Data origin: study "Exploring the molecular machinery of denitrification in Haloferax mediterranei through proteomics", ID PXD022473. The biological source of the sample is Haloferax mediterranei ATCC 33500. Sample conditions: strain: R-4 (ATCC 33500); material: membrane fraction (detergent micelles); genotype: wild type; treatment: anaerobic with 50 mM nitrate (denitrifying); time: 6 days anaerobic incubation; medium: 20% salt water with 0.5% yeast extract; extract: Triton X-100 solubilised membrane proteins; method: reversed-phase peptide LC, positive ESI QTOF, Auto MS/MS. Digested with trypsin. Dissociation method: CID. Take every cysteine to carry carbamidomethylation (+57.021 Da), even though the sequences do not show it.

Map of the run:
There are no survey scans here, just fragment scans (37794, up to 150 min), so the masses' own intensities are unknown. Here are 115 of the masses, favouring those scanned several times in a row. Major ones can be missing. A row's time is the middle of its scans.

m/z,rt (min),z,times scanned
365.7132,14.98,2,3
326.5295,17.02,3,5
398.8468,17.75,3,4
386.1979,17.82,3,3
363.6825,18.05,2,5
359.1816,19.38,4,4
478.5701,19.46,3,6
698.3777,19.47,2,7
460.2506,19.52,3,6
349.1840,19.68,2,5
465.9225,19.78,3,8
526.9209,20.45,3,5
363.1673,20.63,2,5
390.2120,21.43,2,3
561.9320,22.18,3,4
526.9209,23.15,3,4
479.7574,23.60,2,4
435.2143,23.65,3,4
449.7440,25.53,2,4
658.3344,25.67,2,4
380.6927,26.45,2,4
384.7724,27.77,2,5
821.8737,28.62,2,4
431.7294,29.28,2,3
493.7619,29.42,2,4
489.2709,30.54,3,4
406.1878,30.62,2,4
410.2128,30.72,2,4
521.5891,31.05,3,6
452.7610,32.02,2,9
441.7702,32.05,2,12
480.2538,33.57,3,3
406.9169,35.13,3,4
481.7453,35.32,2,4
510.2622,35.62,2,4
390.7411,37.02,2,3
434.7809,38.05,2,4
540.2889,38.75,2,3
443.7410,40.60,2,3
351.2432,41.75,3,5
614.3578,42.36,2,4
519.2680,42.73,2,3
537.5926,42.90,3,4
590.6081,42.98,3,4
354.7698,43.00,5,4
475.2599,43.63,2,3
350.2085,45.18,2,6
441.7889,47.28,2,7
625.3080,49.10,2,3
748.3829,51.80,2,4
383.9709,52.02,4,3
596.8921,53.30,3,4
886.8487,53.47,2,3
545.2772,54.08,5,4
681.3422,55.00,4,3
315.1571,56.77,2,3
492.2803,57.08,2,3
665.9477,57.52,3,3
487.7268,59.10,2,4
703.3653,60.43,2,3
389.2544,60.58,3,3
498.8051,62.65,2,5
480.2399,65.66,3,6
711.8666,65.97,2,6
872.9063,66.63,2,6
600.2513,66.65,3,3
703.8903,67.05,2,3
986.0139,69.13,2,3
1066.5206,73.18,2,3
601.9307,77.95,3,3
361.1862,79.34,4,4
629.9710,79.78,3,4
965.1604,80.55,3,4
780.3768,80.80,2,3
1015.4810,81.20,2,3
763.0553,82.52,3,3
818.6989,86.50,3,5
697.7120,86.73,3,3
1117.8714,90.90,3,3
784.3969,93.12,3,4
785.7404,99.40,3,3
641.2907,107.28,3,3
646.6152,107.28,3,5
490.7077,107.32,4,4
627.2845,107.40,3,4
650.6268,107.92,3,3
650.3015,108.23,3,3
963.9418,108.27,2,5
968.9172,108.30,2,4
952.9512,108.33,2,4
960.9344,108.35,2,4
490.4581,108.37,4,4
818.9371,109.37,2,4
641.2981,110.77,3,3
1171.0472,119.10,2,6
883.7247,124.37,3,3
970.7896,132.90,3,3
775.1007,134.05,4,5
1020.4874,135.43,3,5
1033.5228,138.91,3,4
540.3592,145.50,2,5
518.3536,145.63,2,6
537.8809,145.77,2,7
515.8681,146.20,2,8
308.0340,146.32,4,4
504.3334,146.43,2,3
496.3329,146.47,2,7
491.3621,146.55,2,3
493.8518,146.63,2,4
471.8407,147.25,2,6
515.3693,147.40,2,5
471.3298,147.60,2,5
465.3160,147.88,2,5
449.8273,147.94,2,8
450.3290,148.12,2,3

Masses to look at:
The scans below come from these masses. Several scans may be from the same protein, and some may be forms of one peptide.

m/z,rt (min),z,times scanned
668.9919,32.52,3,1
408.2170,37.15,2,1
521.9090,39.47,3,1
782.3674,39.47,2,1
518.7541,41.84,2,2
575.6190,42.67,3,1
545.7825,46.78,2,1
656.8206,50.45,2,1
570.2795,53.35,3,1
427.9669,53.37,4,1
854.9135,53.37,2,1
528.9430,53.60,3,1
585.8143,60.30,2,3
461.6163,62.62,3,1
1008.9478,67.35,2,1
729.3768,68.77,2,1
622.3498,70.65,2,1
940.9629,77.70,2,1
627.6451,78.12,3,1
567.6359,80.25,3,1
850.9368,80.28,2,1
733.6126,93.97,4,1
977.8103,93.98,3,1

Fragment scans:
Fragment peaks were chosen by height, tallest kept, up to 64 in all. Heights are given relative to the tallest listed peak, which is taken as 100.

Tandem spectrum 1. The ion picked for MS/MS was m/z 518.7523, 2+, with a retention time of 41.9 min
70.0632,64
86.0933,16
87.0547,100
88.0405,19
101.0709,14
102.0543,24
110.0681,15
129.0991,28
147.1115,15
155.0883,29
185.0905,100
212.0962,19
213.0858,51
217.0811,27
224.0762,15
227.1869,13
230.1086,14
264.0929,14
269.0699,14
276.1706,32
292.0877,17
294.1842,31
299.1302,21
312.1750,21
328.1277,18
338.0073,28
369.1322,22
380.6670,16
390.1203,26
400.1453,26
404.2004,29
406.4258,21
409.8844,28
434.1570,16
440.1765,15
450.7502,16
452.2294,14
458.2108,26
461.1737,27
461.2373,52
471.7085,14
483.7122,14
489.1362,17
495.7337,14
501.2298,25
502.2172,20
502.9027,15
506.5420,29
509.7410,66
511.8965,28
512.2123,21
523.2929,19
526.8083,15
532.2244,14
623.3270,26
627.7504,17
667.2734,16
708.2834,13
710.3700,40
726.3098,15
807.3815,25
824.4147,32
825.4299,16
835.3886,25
What each peak is: 147.1115 is y1, 294.1842 is y2, 312.1750 is y5++, 710.3700 is y6, 824.4147 is y7, 461.2373 is y8++, 213.0858 is b2, 276.1706 is y2-H2O, 807.3815 is y7-NH3, 404.2004 is y7-NH3++, 452.2294 is y8-H2O++, 88.0405 is a1, 185.0905 is a2, 299.1302 is a3, 509.7410 is prec-H2O++, 70.0632 is immonium P, 87.0547 is immonium N
First choice: DPNSTDLFK
How sure: 99%
From: Tryptophanase (tnaA, I3R0J3)

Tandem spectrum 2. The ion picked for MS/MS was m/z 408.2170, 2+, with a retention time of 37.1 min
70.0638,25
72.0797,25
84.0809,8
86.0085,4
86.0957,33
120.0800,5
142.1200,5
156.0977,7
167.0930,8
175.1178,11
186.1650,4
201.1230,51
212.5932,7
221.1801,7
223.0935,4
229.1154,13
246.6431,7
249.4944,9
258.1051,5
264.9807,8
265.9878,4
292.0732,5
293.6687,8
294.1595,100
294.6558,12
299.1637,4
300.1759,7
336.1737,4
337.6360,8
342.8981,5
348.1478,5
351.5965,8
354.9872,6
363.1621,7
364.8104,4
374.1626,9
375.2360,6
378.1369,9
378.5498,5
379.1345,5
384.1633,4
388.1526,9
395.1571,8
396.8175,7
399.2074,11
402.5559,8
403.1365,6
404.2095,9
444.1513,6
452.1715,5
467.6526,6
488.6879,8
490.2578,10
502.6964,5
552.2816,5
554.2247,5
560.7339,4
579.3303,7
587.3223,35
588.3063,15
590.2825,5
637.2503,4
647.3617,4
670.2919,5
What each peak is: no ion series assigned
First choice: no peptide assigned

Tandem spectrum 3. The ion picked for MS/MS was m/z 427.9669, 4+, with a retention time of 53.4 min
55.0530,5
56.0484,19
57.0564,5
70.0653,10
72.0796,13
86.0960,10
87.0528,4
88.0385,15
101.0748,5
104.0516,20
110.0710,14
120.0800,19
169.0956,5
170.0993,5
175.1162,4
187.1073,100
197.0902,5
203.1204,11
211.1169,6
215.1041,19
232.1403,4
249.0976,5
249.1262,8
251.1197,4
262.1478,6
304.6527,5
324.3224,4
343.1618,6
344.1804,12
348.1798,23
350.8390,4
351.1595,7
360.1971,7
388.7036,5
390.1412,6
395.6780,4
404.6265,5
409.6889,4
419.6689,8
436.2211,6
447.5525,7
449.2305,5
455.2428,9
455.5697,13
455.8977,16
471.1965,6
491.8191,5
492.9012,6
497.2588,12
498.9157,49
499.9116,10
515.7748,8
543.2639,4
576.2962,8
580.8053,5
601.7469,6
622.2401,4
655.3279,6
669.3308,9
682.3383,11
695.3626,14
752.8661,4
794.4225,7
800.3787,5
What each peak is: 175.1162 is y1, 232.1403 is y2, 360.1971 is y3, 497.2588 is y4, 695.3626 is y6, 348.1798 is y6++, 794.4225 is y7, 515.7748 is y9++, 436.2211 is y11+++, 682.3383 is y12++, 455.2428 is y12+++, 498.9157 is y13+++, 215.1041 is b2, 388.7036 is y7-H2O++, 197.0902 is b2-H2O, 88.0385 is a1, 187.1073 is a2, 471.1965 is int(GFEH), 70.0653 is immonium P, 72.0796 is immonium V, 104.0516 is immonium M, 110.0710 is immonium H, 120.0800 is immonium F
First choice: DVMGFEHVVPTHQGR
How sure: 90%
From: Tryptophanase (tnaA, I3R0J3)

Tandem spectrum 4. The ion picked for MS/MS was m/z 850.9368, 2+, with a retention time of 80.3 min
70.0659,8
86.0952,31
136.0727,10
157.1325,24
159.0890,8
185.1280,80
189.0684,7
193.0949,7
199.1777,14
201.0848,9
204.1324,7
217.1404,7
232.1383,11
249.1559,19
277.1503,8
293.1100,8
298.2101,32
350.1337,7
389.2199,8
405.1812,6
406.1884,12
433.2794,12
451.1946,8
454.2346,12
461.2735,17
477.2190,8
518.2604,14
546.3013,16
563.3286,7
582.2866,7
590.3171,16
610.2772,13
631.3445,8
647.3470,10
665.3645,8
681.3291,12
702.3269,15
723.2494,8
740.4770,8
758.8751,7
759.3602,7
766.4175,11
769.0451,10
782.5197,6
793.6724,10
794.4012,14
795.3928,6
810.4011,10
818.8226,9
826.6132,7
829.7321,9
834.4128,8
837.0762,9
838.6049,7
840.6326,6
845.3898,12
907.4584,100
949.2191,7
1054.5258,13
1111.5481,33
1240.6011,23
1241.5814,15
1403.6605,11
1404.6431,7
What each peak is: 232.1383 is y2, 546.3013 is y6, 810.4011 is y8, 907.4584 is y9, 454.2346 is y9++, 1054.5258 is y10, 1111.5481 is y11, 1240.6011 is y12, 1403.6605 is y13, 702.3269 is y13++, 758.8751 is y14++, 185.1280 is b2, 298.2101 is b3, 461.2735 is b4, 590.3171 is b5, 647.3470 is b6, 794.4012 is b7, 157.1325 is a2, 433.2794 is a4, 293.1100 is int(YE), 350.1337 is int(YEG), 70.0659 is immonium P, 86.0952 is immonium L/I
First choice: AILYEGFPTYGGLSGR
How sure: 99%
From: Tryptophanase (tnaA, I3R0J3)

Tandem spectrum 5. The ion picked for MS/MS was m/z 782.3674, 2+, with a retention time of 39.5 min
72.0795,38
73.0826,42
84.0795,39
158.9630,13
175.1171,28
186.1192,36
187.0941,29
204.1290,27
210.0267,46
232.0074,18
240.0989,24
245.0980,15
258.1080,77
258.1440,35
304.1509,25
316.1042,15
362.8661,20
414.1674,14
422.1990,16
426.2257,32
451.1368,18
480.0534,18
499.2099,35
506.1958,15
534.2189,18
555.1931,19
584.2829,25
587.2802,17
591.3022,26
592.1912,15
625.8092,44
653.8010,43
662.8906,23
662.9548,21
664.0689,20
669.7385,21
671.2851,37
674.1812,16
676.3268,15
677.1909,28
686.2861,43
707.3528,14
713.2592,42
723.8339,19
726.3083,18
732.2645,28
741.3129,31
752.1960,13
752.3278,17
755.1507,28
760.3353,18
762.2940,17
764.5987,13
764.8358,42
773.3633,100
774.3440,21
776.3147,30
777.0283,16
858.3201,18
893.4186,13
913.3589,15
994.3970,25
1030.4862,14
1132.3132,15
What each peak is: 204.1290 is y2, 422.1990 is y4, 893.4186 is y9, 1030.4862 is y10, 653.8010 is y12++, 258.1080 is b2, 534.2189 is b4, 671.2851 is b5, 240.0989 is b2-H2O, 773.3633 is prec-H2O++, 84.0795 is immonium K-NH3
First choice: EQFEHADAITMSGK
How sure: 90%
From: Tryptophanase (tnaA, I3R0J3)

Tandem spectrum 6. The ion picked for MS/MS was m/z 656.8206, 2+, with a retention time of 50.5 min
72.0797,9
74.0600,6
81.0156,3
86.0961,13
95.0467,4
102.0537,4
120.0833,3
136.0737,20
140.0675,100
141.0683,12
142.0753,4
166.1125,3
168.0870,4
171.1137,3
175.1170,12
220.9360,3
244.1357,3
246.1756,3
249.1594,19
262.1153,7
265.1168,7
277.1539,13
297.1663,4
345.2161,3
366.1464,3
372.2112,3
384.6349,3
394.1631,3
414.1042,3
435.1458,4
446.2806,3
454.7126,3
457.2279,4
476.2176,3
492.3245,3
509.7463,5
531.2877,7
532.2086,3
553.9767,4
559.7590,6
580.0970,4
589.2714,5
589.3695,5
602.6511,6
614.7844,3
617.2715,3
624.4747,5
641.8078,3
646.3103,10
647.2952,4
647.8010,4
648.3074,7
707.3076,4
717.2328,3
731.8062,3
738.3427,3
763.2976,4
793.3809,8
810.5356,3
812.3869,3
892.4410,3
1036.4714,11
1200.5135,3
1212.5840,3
What each peak is: 175.1170 is y1, 531.2877 is y5, 646.3103 is y6, 793.3809 is y7, 1036.4714 is y9, 277.1539 is b2, 249.1594 is a2, 647.8010 is prec-H2O++, 648.3074 is prec-NH3++, 72.0797 is immonium V, 86.0961 is immonium L/I, 102.0537 is immonium E, 120.0833 is immonium F, 136.0737 is immonium Y
First choice: LYENFDADAVR
How sure: 90%
From: Conserved Entner-Douderoff pathway protein (HFX_1555, I3R4V2)

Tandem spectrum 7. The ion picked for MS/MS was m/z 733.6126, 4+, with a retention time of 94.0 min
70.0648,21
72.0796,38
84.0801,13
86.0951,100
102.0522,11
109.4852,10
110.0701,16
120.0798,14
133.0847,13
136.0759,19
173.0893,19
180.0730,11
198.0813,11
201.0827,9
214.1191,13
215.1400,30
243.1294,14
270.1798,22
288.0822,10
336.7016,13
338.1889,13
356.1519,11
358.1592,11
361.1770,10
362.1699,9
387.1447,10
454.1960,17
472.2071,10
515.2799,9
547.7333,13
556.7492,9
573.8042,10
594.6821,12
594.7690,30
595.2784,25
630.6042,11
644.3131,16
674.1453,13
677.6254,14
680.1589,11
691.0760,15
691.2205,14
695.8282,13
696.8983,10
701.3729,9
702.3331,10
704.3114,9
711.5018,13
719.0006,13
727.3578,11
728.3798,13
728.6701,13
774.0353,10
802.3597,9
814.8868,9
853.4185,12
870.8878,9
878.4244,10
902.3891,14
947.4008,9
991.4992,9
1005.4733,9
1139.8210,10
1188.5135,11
What each peak is: 594.7690 is y10++, 644.3131 is y11++, 454.1960 is b5-NH3, 270.1798 is int(GVL), 288.0822 is int(DGD), 358.1592 is int(LED), 70.0648 is immonium P, 72.0796 is immonium V, 86.0951 is immonium L/I, 110.0701 is immonium H, 120.0798 is immonium F, 136.0759 is immonium Y
First choice: GAENVLYGVLLEDGDVVPNNSHFDTTR
How sure: 60%
From: Tryptophanase (tnaA, I3R0J3), if the peptide is right

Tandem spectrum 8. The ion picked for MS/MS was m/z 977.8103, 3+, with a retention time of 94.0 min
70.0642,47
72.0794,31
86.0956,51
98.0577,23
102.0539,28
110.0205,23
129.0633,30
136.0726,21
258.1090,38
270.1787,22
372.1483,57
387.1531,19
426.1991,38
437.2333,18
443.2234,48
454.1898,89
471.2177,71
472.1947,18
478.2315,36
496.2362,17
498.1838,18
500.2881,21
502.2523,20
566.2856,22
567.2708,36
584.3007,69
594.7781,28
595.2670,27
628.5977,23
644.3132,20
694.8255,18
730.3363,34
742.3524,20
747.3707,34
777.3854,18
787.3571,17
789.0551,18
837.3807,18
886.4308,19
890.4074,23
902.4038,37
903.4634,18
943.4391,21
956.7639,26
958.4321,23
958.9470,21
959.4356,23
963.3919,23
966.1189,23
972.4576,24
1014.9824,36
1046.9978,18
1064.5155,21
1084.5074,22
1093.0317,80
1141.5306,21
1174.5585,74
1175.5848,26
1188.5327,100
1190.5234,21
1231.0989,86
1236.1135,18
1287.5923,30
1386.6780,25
What each peak is: 1188.5327 is y10, 594.7781 is y10++, 1287.5923 is y11, 644.3132 is y11++, 1386.6780 is y12, 837.3807 is y15++, 958.4321 is y17++, 1014.9824 is y18++, 1064.5155 is y19++, 1093.0317 is y20++, 1174.5585 is y21++, 1231.0989 is y22++, 129.0633 is b2, 258.1090 is b3, 372.1483 is b4, 471.2177 is b5, 584.3007 is b6, 747.3707 is b7, 903.4634 is b9, 959.4356 is y8-H2O, 742.3524 is y13-H2O++, 1084.5074 is y20-NH3++, 454.1898 is b5-NH3, 566.2856 is b6-H2O, 567.2708 is b6-NH3, 730.3363 is b7-NH3, 787.3571 is b8-NH3, 886.4308 is b9-NH3, 443.2234 is a5, 270.1787 is int(GVL), 387.1531 is int(DGDV), 70.0642 is immonium P, 72.0794 is immonium V, 86.0956 is immonium L/I, 102.0539 is immonium E
First choice: GAENVLYGVLLEDGDVVPNNSHFDTTR
How sure: 99%
From: Tryptophanase (tnaA, I3R0J3)

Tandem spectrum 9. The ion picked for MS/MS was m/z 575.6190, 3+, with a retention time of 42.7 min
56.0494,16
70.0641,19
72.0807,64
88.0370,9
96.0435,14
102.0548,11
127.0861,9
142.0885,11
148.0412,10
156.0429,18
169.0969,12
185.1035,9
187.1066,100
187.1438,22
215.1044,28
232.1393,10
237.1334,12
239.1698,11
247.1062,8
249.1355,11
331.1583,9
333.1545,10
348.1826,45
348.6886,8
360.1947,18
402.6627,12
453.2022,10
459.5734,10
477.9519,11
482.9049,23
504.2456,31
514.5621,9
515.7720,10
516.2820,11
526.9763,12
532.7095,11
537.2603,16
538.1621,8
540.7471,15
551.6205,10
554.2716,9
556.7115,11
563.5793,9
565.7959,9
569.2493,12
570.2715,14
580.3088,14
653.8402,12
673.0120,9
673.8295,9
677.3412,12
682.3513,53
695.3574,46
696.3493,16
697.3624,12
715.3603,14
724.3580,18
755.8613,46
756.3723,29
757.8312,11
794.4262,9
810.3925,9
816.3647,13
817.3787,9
Against scan 3, the neutral mass is about 16.00 Da heavier. Shared peaks include scan 3's b2, y2, y3, y6, y6++, y7, y9++ and y12++. Moved by the same mass, divided by the ion's charge: that scan's y13+++ to 504.2456.
What each peak is: 232.1393 is y2, 360.1947 is y3, 249.1355 is y4++, 695.3574 is y6, 348.1826 is y6++, 794.4262 is y7, 515.7720 is y9++, 580.3088 is y10++, 653.8402 is y11++, 682.3513 is y12++, 755.8613 is y13++, 504.2456 is y13+++, 215.1044 is b2, 677.3412 is y6-H2O, 673.8295 is y12-NH3++, 187.1066 is a2, 237.1334 is int(HV), 70.0641 is immonium P, 72.0807 is immonium V, 102.0548 is immonium E
First choice: DVM(ox)GFEHVVPTHQGR
How sure: 90%
From: Tryptophanase (tnaA, I3R0J3)

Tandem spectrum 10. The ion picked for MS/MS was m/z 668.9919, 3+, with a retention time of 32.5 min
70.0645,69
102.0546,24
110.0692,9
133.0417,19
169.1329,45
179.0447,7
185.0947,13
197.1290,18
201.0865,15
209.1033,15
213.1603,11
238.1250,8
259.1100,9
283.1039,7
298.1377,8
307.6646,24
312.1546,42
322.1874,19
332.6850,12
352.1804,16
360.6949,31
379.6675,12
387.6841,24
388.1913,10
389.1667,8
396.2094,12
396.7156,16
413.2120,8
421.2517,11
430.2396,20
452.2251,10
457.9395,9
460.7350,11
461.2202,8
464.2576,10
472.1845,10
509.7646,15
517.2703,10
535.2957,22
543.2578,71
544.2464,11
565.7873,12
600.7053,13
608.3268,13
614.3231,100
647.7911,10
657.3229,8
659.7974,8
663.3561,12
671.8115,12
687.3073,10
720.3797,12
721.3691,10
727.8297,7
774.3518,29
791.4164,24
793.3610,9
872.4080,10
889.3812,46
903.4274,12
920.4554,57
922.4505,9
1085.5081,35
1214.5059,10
What each peak is: 430.2396 is y4, 517.2703 is y5, 614.3231 is y6, 307.6646 is y6++, 774.3518 is y7, 387.6841 is y7++, 889.3812 is y8, 1085.5081 is y10, 543.2578 is y10++, 671.8115 is y13++, 209.1033 is b2, 322.1874 is b3, 421.2517 is b4, 535.2957 is b5, 663.3561 is b6, 720.3797 is b7, 360.6949 is b7++, 791.4164 is b8, 396.2094 is b8++, 920.4554 is b9, 460.7350 is b9++, 872.4080 is b17++, 413.2120 is y4-NH3, 352.1804 is b7-NH3++, 903.4274 is b9-NH3, 452.2251 is b9-NH3++, 687.3073 is b13-H2O++, 169.1329 is int(PV-CO), 197.1290 is int(PV), 201.0865 is int(AE), 213.1603 is int(IV), 298.1377 is int(AEP), 312.1546 is int(PVD), 464.2576 is int(HIVN), 472.1845 is int(PVDC), 70.0645 is immonium P, 102.0546 is immonium E, 110.0692 is immonium H, 133.0417 is immonium C(cam)
First choice: AHIVNQGAEPVDCPSPASR
How sure: 99%
From: Tryptophanase (tnaA, I3R0J3)

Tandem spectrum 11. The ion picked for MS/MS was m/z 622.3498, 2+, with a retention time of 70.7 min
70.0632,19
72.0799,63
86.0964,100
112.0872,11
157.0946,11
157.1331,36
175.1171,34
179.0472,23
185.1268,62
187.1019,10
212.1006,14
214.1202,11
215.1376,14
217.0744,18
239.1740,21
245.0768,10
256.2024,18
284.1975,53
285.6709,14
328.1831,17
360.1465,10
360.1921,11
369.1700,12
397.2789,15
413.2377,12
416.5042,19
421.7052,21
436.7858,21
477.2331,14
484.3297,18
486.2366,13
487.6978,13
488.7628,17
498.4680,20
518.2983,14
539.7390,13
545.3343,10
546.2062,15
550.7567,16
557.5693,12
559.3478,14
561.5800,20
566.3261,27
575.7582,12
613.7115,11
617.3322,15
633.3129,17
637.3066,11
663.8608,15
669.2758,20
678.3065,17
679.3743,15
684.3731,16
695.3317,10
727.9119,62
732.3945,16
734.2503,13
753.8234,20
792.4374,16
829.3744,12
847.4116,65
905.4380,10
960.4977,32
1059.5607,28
What each peak is: 175.1171 is y1, 518.2983 is y4, 633.3129 is y5, 732.3945 is y6, 847.4116 is y7, 960.4977 is y8, 1059.5607 is y9, 185.1268 is b2, 284.1975 is b3, 397.2789 is b4, 157.1331 is a2, 256.2024 is a3, 215.1376 is int(TL), 245.0768 is int(DE), 328.1831 is int(VLD), 72.0799 is immonium V, 86.0964 is immonium L/I, 112.0872 is immonium R-NH3
First choice: ALVLDVDETLR
How sure: 99%
From: Conserved Entner-Douderoff pathway protein (HFX_1555, I3R4V2)

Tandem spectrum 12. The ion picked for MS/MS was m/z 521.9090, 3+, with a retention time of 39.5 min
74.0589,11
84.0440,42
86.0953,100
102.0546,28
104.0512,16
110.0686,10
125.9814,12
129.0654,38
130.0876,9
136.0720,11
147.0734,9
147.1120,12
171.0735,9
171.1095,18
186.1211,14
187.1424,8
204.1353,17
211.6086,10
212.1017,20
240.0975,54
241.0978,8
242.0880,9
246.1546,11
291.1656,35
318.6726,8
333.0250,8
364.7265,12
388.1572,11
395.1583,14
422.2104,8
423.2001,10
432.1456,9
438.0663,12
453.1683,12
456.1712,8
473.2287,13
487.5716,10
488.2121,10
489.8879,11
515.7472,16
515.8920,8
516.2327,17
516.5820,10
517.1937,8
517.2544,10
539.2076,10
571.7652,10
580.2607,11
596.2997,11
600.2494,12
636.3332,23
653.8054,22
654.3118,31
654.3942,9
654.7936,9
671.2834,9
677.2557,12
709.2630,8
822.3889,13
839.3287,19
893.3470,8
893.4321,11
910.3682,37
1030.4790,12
The same neutral mass as scan 5, at another charge and at about the same time. Recurring here: scan 5's b5, y2, y4, y9, y10 and y12++.
What each peak is: 147.1120 is y1, 74.0589 is y1++, 204.1353 is y2, 291.1656 is y3, 422.2104 is y4, 211.6086 is y4++, 636.3332 is y6, 318.6726 is y6++, 822.3889 is y8, 893.4321 is y9, 1030.4790 is y10, 515.7472 is y10++, 653.8054 is y12++, 671.2834 is b5, 571.7652 is b10++, 130.0876 is y1-NH3, 186.1211 is y2-H2O, 240.0975 is b2-H2O, 388.1572 is b3-NH3, 517.1937 is b4-NH3, 839.3287 is b7-H2O, 910.3682 is b8-H2O, 456.1712 is b8-NH3++, 102.0546 is a1, 516.2327 is prec-NH3+++, 453.1683 is int(EHAD), 84.0440 is immonium E-H2O, 86.0953 is immonium L/I, 104.0512 is immonium M, 110.0686 is immonium H, 654.3118 is y12++ isotope
First choice: EQFEHADAITMSGK
How sure: 99%
From: Tryptophanase (tnaA, I3R0J3)

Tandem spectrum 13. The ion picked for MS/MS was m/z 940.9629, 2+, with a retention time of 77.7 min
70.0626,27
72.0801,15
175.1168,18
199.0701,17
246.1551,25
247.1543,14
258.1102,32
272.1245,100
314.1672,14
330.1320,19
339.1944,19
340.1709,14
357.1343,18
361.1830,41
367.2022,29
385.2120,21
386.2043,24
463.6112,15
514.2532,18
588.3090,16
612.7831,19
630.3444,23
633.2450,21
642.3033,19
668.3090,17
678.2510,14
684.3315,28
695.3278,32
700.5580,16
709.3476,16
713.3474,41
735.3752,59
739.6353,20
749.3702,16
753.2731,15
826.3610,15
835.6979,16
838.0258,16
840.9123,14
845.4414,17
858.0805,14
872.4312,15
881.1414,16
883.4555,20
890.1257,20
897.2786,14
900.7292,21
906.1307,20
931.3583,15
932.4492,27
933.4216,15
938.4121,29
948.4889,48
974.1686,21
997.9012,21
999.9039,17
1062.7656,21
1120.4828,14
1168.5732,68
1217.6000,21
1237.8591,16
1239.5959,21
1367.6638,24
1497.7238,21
What each peak is: 175.1168 is y1, 246.1551 is y2, 361.1830 is y3, 588.3090 is y5, 735.3752 is y6, 948.4889 is y8, 1168.5732 is y10, 1239.5959 is y11, 1367.6638 is y12, 684.3315 is y12++, 840.9123 is y15++, 272.1245 is b3, 385.2120 is b4, 514.2532 is b5, 642.3033 is b6, 713.3474 is b7, 933.4216 is b9, 367.2022 is b4-H2O, 695.3278 is b7-H2O, 932.4492 is prec-NH3++, 314.1672 is int(AIE), 72.0801 is immonium V
First choice: EAAIEQAGYNVFNLDAR
How sure: 99%
From: Tryptophanase (tnaA, I3R0J3)

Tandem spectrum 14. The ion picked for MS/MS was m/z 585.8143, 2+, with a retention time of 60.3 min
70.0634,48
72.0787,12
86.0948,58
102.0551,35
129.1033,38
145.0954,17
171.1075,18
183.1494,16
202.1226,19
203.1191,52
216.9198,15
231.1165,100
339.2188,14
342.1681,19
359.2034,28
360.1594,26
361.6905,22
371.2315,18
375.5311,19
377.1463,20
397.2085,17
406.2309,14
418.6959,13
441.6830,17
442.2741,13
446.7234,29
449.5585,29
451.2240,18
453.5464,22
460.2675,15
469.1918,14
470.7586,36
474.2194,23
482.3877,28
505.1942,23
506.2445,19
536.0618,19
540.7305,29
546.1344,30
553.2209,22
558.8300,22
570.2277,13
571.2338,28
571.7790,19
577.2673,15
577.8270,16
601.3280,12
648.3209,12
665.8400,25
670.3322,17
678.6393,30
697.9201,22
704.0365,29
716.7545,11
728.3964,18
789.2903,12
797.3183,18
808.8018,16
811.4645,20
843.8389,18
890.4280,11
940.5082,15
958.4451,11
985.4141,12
What each peak is: 359.2034 is y3, 601.3280 is y5, 811.4645 is y7, 406.2309 is y7++, 940.5082 is y8, 470.7586 is y8++, 231.1165 is b2, 360.1594 is b3, 203.1191 is a2, 70.0634 is immonium P, 72.0787 is immonium V, 86.0948 is immonium L/I, 102.0551 is immonium E
First choice: MVEPIELPSR
How sure: 90%
From: Tryptophanase (tnaA, I3R0J3)

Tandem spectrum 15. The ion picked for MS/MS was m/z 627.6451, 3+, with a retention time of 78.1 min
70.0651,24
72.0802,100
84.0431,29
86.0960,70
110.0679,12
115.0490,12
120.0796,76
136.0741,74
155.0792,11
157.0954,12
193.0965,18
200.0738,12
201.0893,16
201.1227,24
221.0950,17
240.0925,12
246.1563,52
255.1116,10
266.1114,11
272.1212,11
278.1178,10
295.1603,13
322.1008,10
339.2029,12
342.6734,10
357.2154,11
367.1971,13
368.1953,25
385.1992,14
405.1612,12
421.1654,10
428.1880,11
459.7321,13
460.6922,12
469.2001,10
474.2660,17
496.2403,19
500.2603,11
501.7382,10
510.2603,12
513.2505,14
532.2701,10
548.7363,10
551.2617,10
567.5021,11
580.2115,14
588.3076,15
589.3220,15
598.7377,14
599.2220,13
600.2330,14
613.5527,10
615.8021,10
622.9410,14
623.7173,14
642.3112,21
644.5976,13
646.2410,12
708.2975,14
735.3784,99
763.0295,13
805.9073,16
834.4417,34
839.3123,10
The same neutral mass as scan 13, in a different charge state and at about the same time. Shared peaks include scan 13's b3, b6, y2, y5 and y6.
What each peak is: 246.1563 is y2, 474.2660 is y4, 588.3076 is y5, 735.3784 is y6, 368.1953 is y6++, 834.4417 is y7, 201.0893 is b2, 272.1212 is b3, 642.3112 is b6, 367.1971 is b4-H2O, 496.2403 is b5-H2O, 72.0802 is immonium V, 84.0431 is immonium E-H2O, 86.0960 is immonium L/I, 120.0796 is immonium F, 136.0741 is immonium Y
First choice: EAAIEQAGYNVFNLDAR
How sure: 99%
From: Tryptophanase (tnaA, I3R0J3)

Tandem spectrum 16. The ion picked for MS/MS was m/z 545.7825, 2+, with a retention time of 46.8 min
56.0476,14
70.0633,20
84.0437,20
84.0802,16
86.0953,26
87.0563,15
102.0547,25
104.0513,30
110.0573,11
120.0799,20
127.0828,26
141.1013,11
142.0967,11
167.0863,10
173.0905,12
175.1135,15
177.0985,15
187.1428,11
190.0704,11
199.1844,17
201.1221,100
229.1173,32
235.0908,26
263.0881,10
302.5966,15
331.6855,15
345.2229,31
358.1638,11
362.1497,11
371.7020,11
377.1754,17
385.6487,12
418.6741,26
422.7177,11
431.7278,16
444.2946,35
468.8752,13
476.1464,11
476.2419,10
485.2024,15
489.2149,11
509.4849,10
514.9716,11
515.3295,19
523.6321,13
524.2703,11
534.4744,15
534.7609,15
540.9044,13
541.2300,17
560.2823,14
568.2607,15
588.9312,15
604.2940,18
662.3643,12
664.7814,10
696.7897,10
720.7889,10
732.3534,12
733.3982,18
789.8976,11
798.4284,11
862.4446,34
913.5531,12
What each peak is: 345.2229 is y3, 444.2946 is y4, 515.3295 is y5, 662.3643 is y6, 331.6855 is y6++, 733.3982 is y7, 862.4446 is y8, 431.7278 is y8++, 229.1173 is b2, 358.1638 is b3, 422.7177 is y8-H2O++, 201.1221 is a2, 84.0437 is immonium E-H2O, 86.0953 is immonium L/I, 102.0547 is immonium E, 104.0513 is immonium M
First choice: DIEAM(ox)AVGLR
How sure: 99%
From: Tryptophanase (tnaA, I3R0J3)

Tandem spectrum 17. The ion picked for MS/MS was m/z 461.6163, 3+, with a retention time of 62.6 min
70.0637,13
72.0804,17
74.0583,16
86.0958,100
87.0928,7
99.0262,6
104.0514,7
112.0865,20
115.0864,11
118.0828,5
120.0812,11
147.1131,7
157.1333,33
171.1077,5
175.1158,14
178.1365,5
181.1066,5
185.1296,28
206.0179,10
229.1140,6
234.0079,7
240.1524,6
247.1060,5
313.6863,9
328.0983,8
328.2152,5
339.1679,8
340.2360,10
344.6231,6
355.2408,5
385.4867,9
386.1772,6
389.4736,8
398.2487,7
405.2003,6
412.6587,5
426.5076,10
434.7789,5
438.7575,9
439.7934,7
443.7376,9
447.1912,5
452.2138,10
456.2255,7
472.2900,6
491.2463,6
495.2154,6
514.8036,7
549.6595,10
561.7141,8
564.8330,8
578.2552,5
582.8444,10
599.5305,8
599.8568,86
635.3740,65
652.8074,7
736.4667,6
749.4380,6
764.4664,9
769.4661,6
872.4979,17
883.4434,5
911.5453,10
What each peak is: 175.1158 is y1, 472.2900 is y4, 872.4979 is y8, 514.8036 is y9++, 599.8568 is y11++, 635.3740 is y12++, 185.1296 is b2, 355.2408 is b4, 764.4664 is b8, 911.5453 is b9, 157.1333 is a2, 398.2487 is int(AAVR), 70.0637 is immonium P, 72.0804 is immonium V, 86.0958 is immonium L/I, 112.0865 is immonium R-NH3, 120.0812 is immonium F
First choice: LAAVRPVGFLPSR
How sure: 99%
From: Uncharacterized protein (HFX_4035, I3R920)

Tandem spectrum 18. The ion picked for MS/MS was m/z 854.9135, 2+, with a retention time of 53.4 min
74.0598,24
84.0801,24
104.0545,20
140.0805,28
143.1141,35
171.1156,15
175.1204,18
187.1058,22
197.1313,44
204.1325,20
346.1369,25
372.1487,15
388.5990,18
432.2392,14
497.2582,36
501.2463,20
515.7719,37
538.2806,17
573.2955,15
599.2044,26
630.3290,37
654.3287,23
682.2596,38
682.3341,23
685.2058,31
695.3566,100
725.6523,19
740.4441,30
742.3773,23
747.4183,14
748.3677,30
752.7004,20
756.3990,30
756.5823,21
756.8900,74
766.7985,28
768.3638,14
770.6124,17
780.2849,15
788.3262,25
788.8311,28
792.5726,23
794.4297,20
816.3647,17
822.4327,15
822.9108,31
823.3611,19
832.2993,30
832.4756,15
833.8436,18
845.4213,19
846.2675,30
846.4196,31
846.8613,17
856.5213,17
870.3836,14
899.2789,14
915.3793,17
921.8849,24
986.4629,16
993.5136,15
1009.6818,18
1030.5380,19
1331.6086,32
Same neutral mass as scan 3, in a different charge state and at about the same time. Recurring here: scan 3's y1, y4, y6, y7, y9++ and y12++.
What each peak is: 175.1204 is y1, 497.2582 is y4, 695.3566 is y6, 794.4297 is y7, 1030.5380 is y9, 515.7719 is y9++, 682.3341 is y12++, 346.1369 is b3, 915.3793 is b8, 1331.6086 is b12-H2O, 187.1058 is a2, 74.0598 is immonium T, 104.0545 is immonium M
First choice: DVMGFEHVVPTHQGR
How sure: 90%
From: Tryptophanase (tnaA, I3R0J3)

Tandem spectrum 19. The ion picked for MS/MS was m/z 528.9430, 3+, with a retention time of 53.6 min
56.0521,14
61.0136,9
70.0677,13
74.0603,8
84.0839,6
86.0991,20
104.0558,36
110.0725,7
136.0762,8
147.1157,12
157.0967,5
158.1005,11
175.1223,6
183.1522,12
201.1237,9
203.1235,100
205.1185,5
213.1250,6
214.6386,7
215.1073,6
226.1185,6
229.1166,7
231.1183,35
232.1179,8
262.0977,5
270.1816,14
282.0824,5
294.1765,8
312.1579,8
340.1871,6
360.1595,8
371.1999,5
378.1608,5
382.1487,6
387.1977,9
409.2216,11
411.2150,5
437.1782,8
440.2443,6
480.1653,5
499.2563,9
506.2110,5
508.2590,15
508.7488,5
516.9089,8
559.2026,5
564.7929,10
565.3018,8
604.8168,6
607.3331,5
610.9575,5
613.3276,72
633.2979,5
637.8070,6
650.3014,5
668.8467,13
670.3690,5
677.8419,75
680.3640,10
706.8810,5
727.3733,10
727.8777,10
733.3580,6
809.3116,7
Compared with scan 14, the neutral mass is about 414.19 Da heavier. The peaks in common include scan 14's b2 and b3. Moved by the same mass, divided by the ion's charge: that scan's y7++ to 613.3276 (y10++ here), y8++ to 677.8419 (y11++ here).
What each peak is: 175.1223 is y1, 387.1977 is y6++, 508.2590 is y8++, 564.7929 is y9++, 613.3276 is y10++, 409.2216 is y10+++, 677.8419 is y11++, 727.3733 is y12++, 231.1183 is b2, 360.1595 is b3, 499.2563 is y8-H2O++, 604.8168 is y10-NH3++, 668.8467 is y11-H2O++, 203.1235 is a2, 201.1237 is int(VE-CO), 229.1166 is int(VE), 340.1871 is int(EPI), 70.0677 is immonium P, 86.0991 is immonium L/I, 727.8777 is y12++ isotope
First choice: MVEPIELPSREER
How sure: 99%
From: Tryptophanase (tnaA, I3R0J3)

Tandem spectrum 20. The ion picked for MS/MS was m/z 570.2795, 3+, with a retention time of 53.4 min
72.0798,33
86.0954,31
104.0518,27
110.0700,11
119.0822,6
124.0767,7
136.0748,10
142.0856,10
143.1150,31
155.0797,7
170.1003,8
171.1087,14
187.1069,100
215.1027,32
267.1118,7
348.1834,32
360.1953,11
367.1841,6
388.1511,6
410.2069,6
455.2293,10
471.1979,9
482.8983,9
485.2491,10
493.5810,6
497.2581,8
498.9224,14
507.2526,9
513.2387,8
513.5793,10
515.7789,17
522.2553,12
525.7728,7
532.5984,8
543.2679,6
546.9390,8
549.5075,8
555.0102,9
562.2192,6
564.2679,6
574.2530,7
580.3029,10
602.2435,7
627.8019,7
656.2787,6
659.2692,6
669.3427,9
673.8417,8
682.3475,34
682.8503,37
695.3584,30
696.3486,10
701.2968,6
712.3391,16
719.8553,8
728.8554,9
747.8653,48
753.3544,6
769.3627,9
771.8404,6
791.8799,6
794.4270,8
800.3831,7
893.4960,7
Same neutral mass as scan 18, at another charge and at about the same time. Shared peaks include that scan's y4, y6, y7, y9++ and y12++.
What each peak is: 360.1953 is y3, 497.2581 is y4, 695.3584 is y6, 348.1834 is y6++, 794.4270 is y7, 893.4960 is y8, 515.7789 is y9++, 580.3029 is y10++, 682.3475 is y12++, 747.8653 is y13++, 215.1027 is b2, 187.1069 is a2, 471.1979 is int(GFEH), 72.0798 is immonium V, 104.0518 is immonium M, 110.0700 is immonium H, 682.8503 is y12++ isotope
First choice: DVMGFEHVVPTHQGR
How sure: 99%
From: Tryptophanase (tnaA, I3R0J3)

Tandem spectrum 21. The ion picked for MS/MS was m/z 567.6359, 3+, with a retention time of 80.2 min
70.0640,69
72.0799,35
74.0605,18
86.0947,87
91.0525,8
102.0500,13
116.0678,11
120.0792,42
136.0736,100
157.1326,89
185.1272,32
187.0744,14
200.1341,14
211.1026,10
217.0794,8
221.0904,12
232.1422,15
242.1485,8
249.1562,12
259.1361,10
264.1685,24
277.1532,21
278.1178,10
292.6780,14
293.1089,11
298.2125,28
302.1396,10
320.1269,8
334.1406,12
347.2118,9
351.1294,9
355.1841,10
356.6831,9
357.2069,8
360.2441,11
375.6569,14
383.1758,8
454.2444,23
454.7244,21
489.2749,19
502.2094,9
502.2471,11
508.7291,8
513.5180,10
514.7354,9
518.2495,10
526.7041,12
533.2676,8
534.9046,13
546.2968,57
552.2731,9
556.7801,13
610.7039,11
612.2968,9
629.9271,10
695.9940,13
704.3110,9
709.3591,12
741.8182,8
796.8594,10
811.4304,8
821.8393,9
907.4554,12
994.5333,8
The same neutral mass as scan 4, in a different charge state and at about the same time. Shared peaks include scan 4's b2, b3, y2, y6 and y9.
What each peak is: 232.1422 is y2, 489.2749 is y5, 546.2968 is y6, 709.3591 is y7, 355.1841 is y7++, 907.4554 is y9, 185.1272 is b2, 298.2125 is b3, 302.1396 is y3-NH3, 157.1326 is a2, 221.0904 is int(YG), 249.1562 is int(LY-CO), 277.1532 is int(LY), 334.1406 is int(EGF), 70.0640 is immonium P, 74.0605 is immonium T, 86.0947 is immonium L/I, 120.0792 is immonium F, 136.0736 is immonium Y
First choice: AILYEGFPTYGGLSGR
How sure: 90%
From: Tryptophanase (tnaA, I3R0J3)

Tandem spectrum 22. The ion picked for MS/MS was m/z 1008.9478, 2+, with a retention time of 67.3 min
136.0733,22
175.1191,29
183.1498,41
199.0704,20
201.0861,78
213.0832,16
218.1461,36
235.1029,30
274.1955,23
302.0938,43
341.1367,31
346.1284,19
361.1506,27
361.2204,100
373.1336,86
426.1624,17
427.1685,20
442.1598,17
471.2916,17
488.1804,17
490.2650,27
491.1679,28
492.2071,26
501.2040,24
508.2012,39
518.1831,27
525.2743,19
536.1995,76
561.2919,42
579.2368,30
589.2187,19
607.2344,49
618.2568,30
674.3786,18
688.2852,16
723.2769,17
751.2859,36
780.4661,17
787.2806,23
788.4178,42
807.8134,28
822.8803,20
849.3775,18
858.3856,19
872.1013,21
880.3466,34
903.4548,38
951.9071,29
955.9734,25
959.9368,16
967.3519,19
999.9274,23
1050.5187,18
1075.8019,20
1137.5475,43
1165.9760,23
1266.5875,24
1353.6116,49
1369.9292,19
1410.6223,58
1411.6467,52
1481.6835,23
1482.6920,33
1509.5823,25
What each peak is: 175.1191 is y1, 361.2204 is y3, 490.2650 is y4, 561.2919 is y5, 674.3786 is y6, 788.4178 is y7, 903.4548 is y8, 1050.5187 is y9, 1137.5475 is y10, 1266.5875 is y11, 1353.6116 is y12, 1410.6223 is y13, 1481.6835 is y14, 822.8803 is y15++, 858.3856 is y16++, 302.0938 is b3, 373.1336 is b4, 536.1995 is b5, 607.2344 is b6, 751.2859 is b8, 880.3466 is b9, 967.3519 is b10, 849.3775 is y16-H2O++, 518.1831 is b5-H2O, 589.2187 is b6-H2O, 508.2012 is a5, 579.2368 is a6, 999.9274 is prec-H2O++, 201.0861 is int(EA), 136.0733 is immonium Y, 1482.6920 is y14 isotope
First choice: GDEAYAGSESFDNLAESVR
How sure: 99%
From: Tryptophanase (tnaA, I3R0J3)

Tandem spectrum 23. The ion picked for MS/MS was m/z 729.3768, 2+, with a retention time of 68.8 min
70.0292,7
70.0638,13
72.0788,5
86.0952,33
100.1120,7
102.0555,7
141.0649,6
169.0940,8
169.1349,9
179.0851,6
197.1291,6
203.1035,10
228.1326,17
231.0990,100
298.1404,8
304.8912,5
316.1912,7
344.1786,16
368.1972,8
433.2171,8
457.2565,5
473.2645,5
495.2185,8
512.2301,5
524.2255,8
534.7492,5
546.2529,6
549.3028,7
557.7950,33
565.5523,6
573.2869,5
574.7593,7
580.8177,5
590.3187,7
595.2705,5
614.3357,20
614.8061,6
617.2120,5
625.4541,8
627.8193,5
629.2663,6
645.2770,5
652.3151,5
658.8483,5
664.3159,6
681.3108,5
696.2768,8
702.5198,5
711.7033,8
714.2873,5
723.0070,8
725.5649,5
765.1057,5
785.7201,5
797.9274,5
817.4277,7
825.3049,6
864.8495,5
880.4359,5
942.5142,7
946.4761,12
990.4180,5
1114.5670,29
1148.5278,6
What each peak is: 817.4277 is y7, 946.4761 is y8, 1114.5670 is y10, 557.7950 is y10++, 614.3357 is y11++, 231.0990 is b2, 344.1786 is b3, 203.1035 is a2, 316.1912 is a3, 298.1404 is int(PAE), 70.0638 is immonium P, 72.0788 is immonium V, 86.0952 is immonium L/I, 102.0555 is immonium E
First choice: TEIPAEVEATLER
How sure: 90%
From: Conserved Entner-Douderoff pathway protein (HFX_1555, I3R4V2)

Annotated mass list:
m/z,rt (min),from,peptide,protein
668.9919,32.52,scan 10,AHIVNQGAEPVDCPSPASR,tnaA
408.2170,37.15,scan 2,unlabelled,-
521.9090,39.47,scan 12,EQFEHADAITMSGK,tnaA
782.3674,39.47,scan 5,EQFEHADAITMSGK,tnaA
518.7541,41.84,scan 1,DPNSTDLFK,tnaA
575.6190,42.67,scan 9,DVM(ox)GFEHVVPTHQGR,tnaA
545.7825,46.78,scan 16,DIEAM(ox)AVGLR,tnaA
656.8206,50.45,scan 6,LYENFDADAVR,Conserved Entner-Douderoff pathway protein (I3R4V2)
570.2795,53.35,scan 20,DVMGFEHVVPTHQGR,tnaA
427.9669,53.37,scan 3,DVMGFEHVVPTHQGR,tnaA
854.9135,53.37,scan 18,DVMGFEHVVPTHQGR,tnaA
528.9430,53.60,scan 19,MVEPIELPSREER,tnaA
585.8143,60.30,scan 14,MVEPIELPSR,tnaA
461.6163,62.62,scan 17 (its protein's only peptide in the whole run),LAAVRPVGFLPSR,Uncharacterized protein (I3R920) (rests on one peptide)
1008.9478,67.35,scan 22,GDEAYAGSESFDNLAESVR,tnaA
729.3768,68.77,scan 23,TEIPAEVEATLER,Conserved Entner-Douderoff pathway protein (I3R4V2)
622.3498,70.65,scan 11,ALVLDVDETLR,Conserved Entner-Douderoff pathway protein (I3R4V2)
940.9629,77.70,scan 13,EAAIEQAGYNVFNLDAR,tnaA
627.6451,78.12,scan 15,EAAIEQAGYNVFNLDAR,tnaA
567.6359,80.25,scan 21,AILYEGFPTYGGLSGR,tnaA
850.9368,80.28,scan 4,AILYEGFPTYGGLSGR,tnaA
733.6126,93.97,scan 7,GAENVLYGVLLEDGDVVPNNSHFDTTR (uncertain),"tnaA, if the peptide is right"
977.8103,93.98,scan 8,GAENVLYGVLLEDGDVVPNNSHFDTTR,tnaA

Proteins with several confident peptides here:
- Scans 1, 3, 4, 5, 8, 9, 10, 12, 13, 14, 15, 16, 18, 19, 20, 21 and 22: 11 peptides of Tryptophanase (tnaA, I3R0J3). These scans cover residues 8-37, 63-151, 239-252 and 278-303 of its 448 residues. Scan 7 may belong here too.
- Scans 6, 11 and 23: 3 peptides of Conserved Entner-Douderoff pathway protein (HFX_1555, I3R4V2). These scans cover residues 10-20, 93-103 and 290-302 of its 406 residues.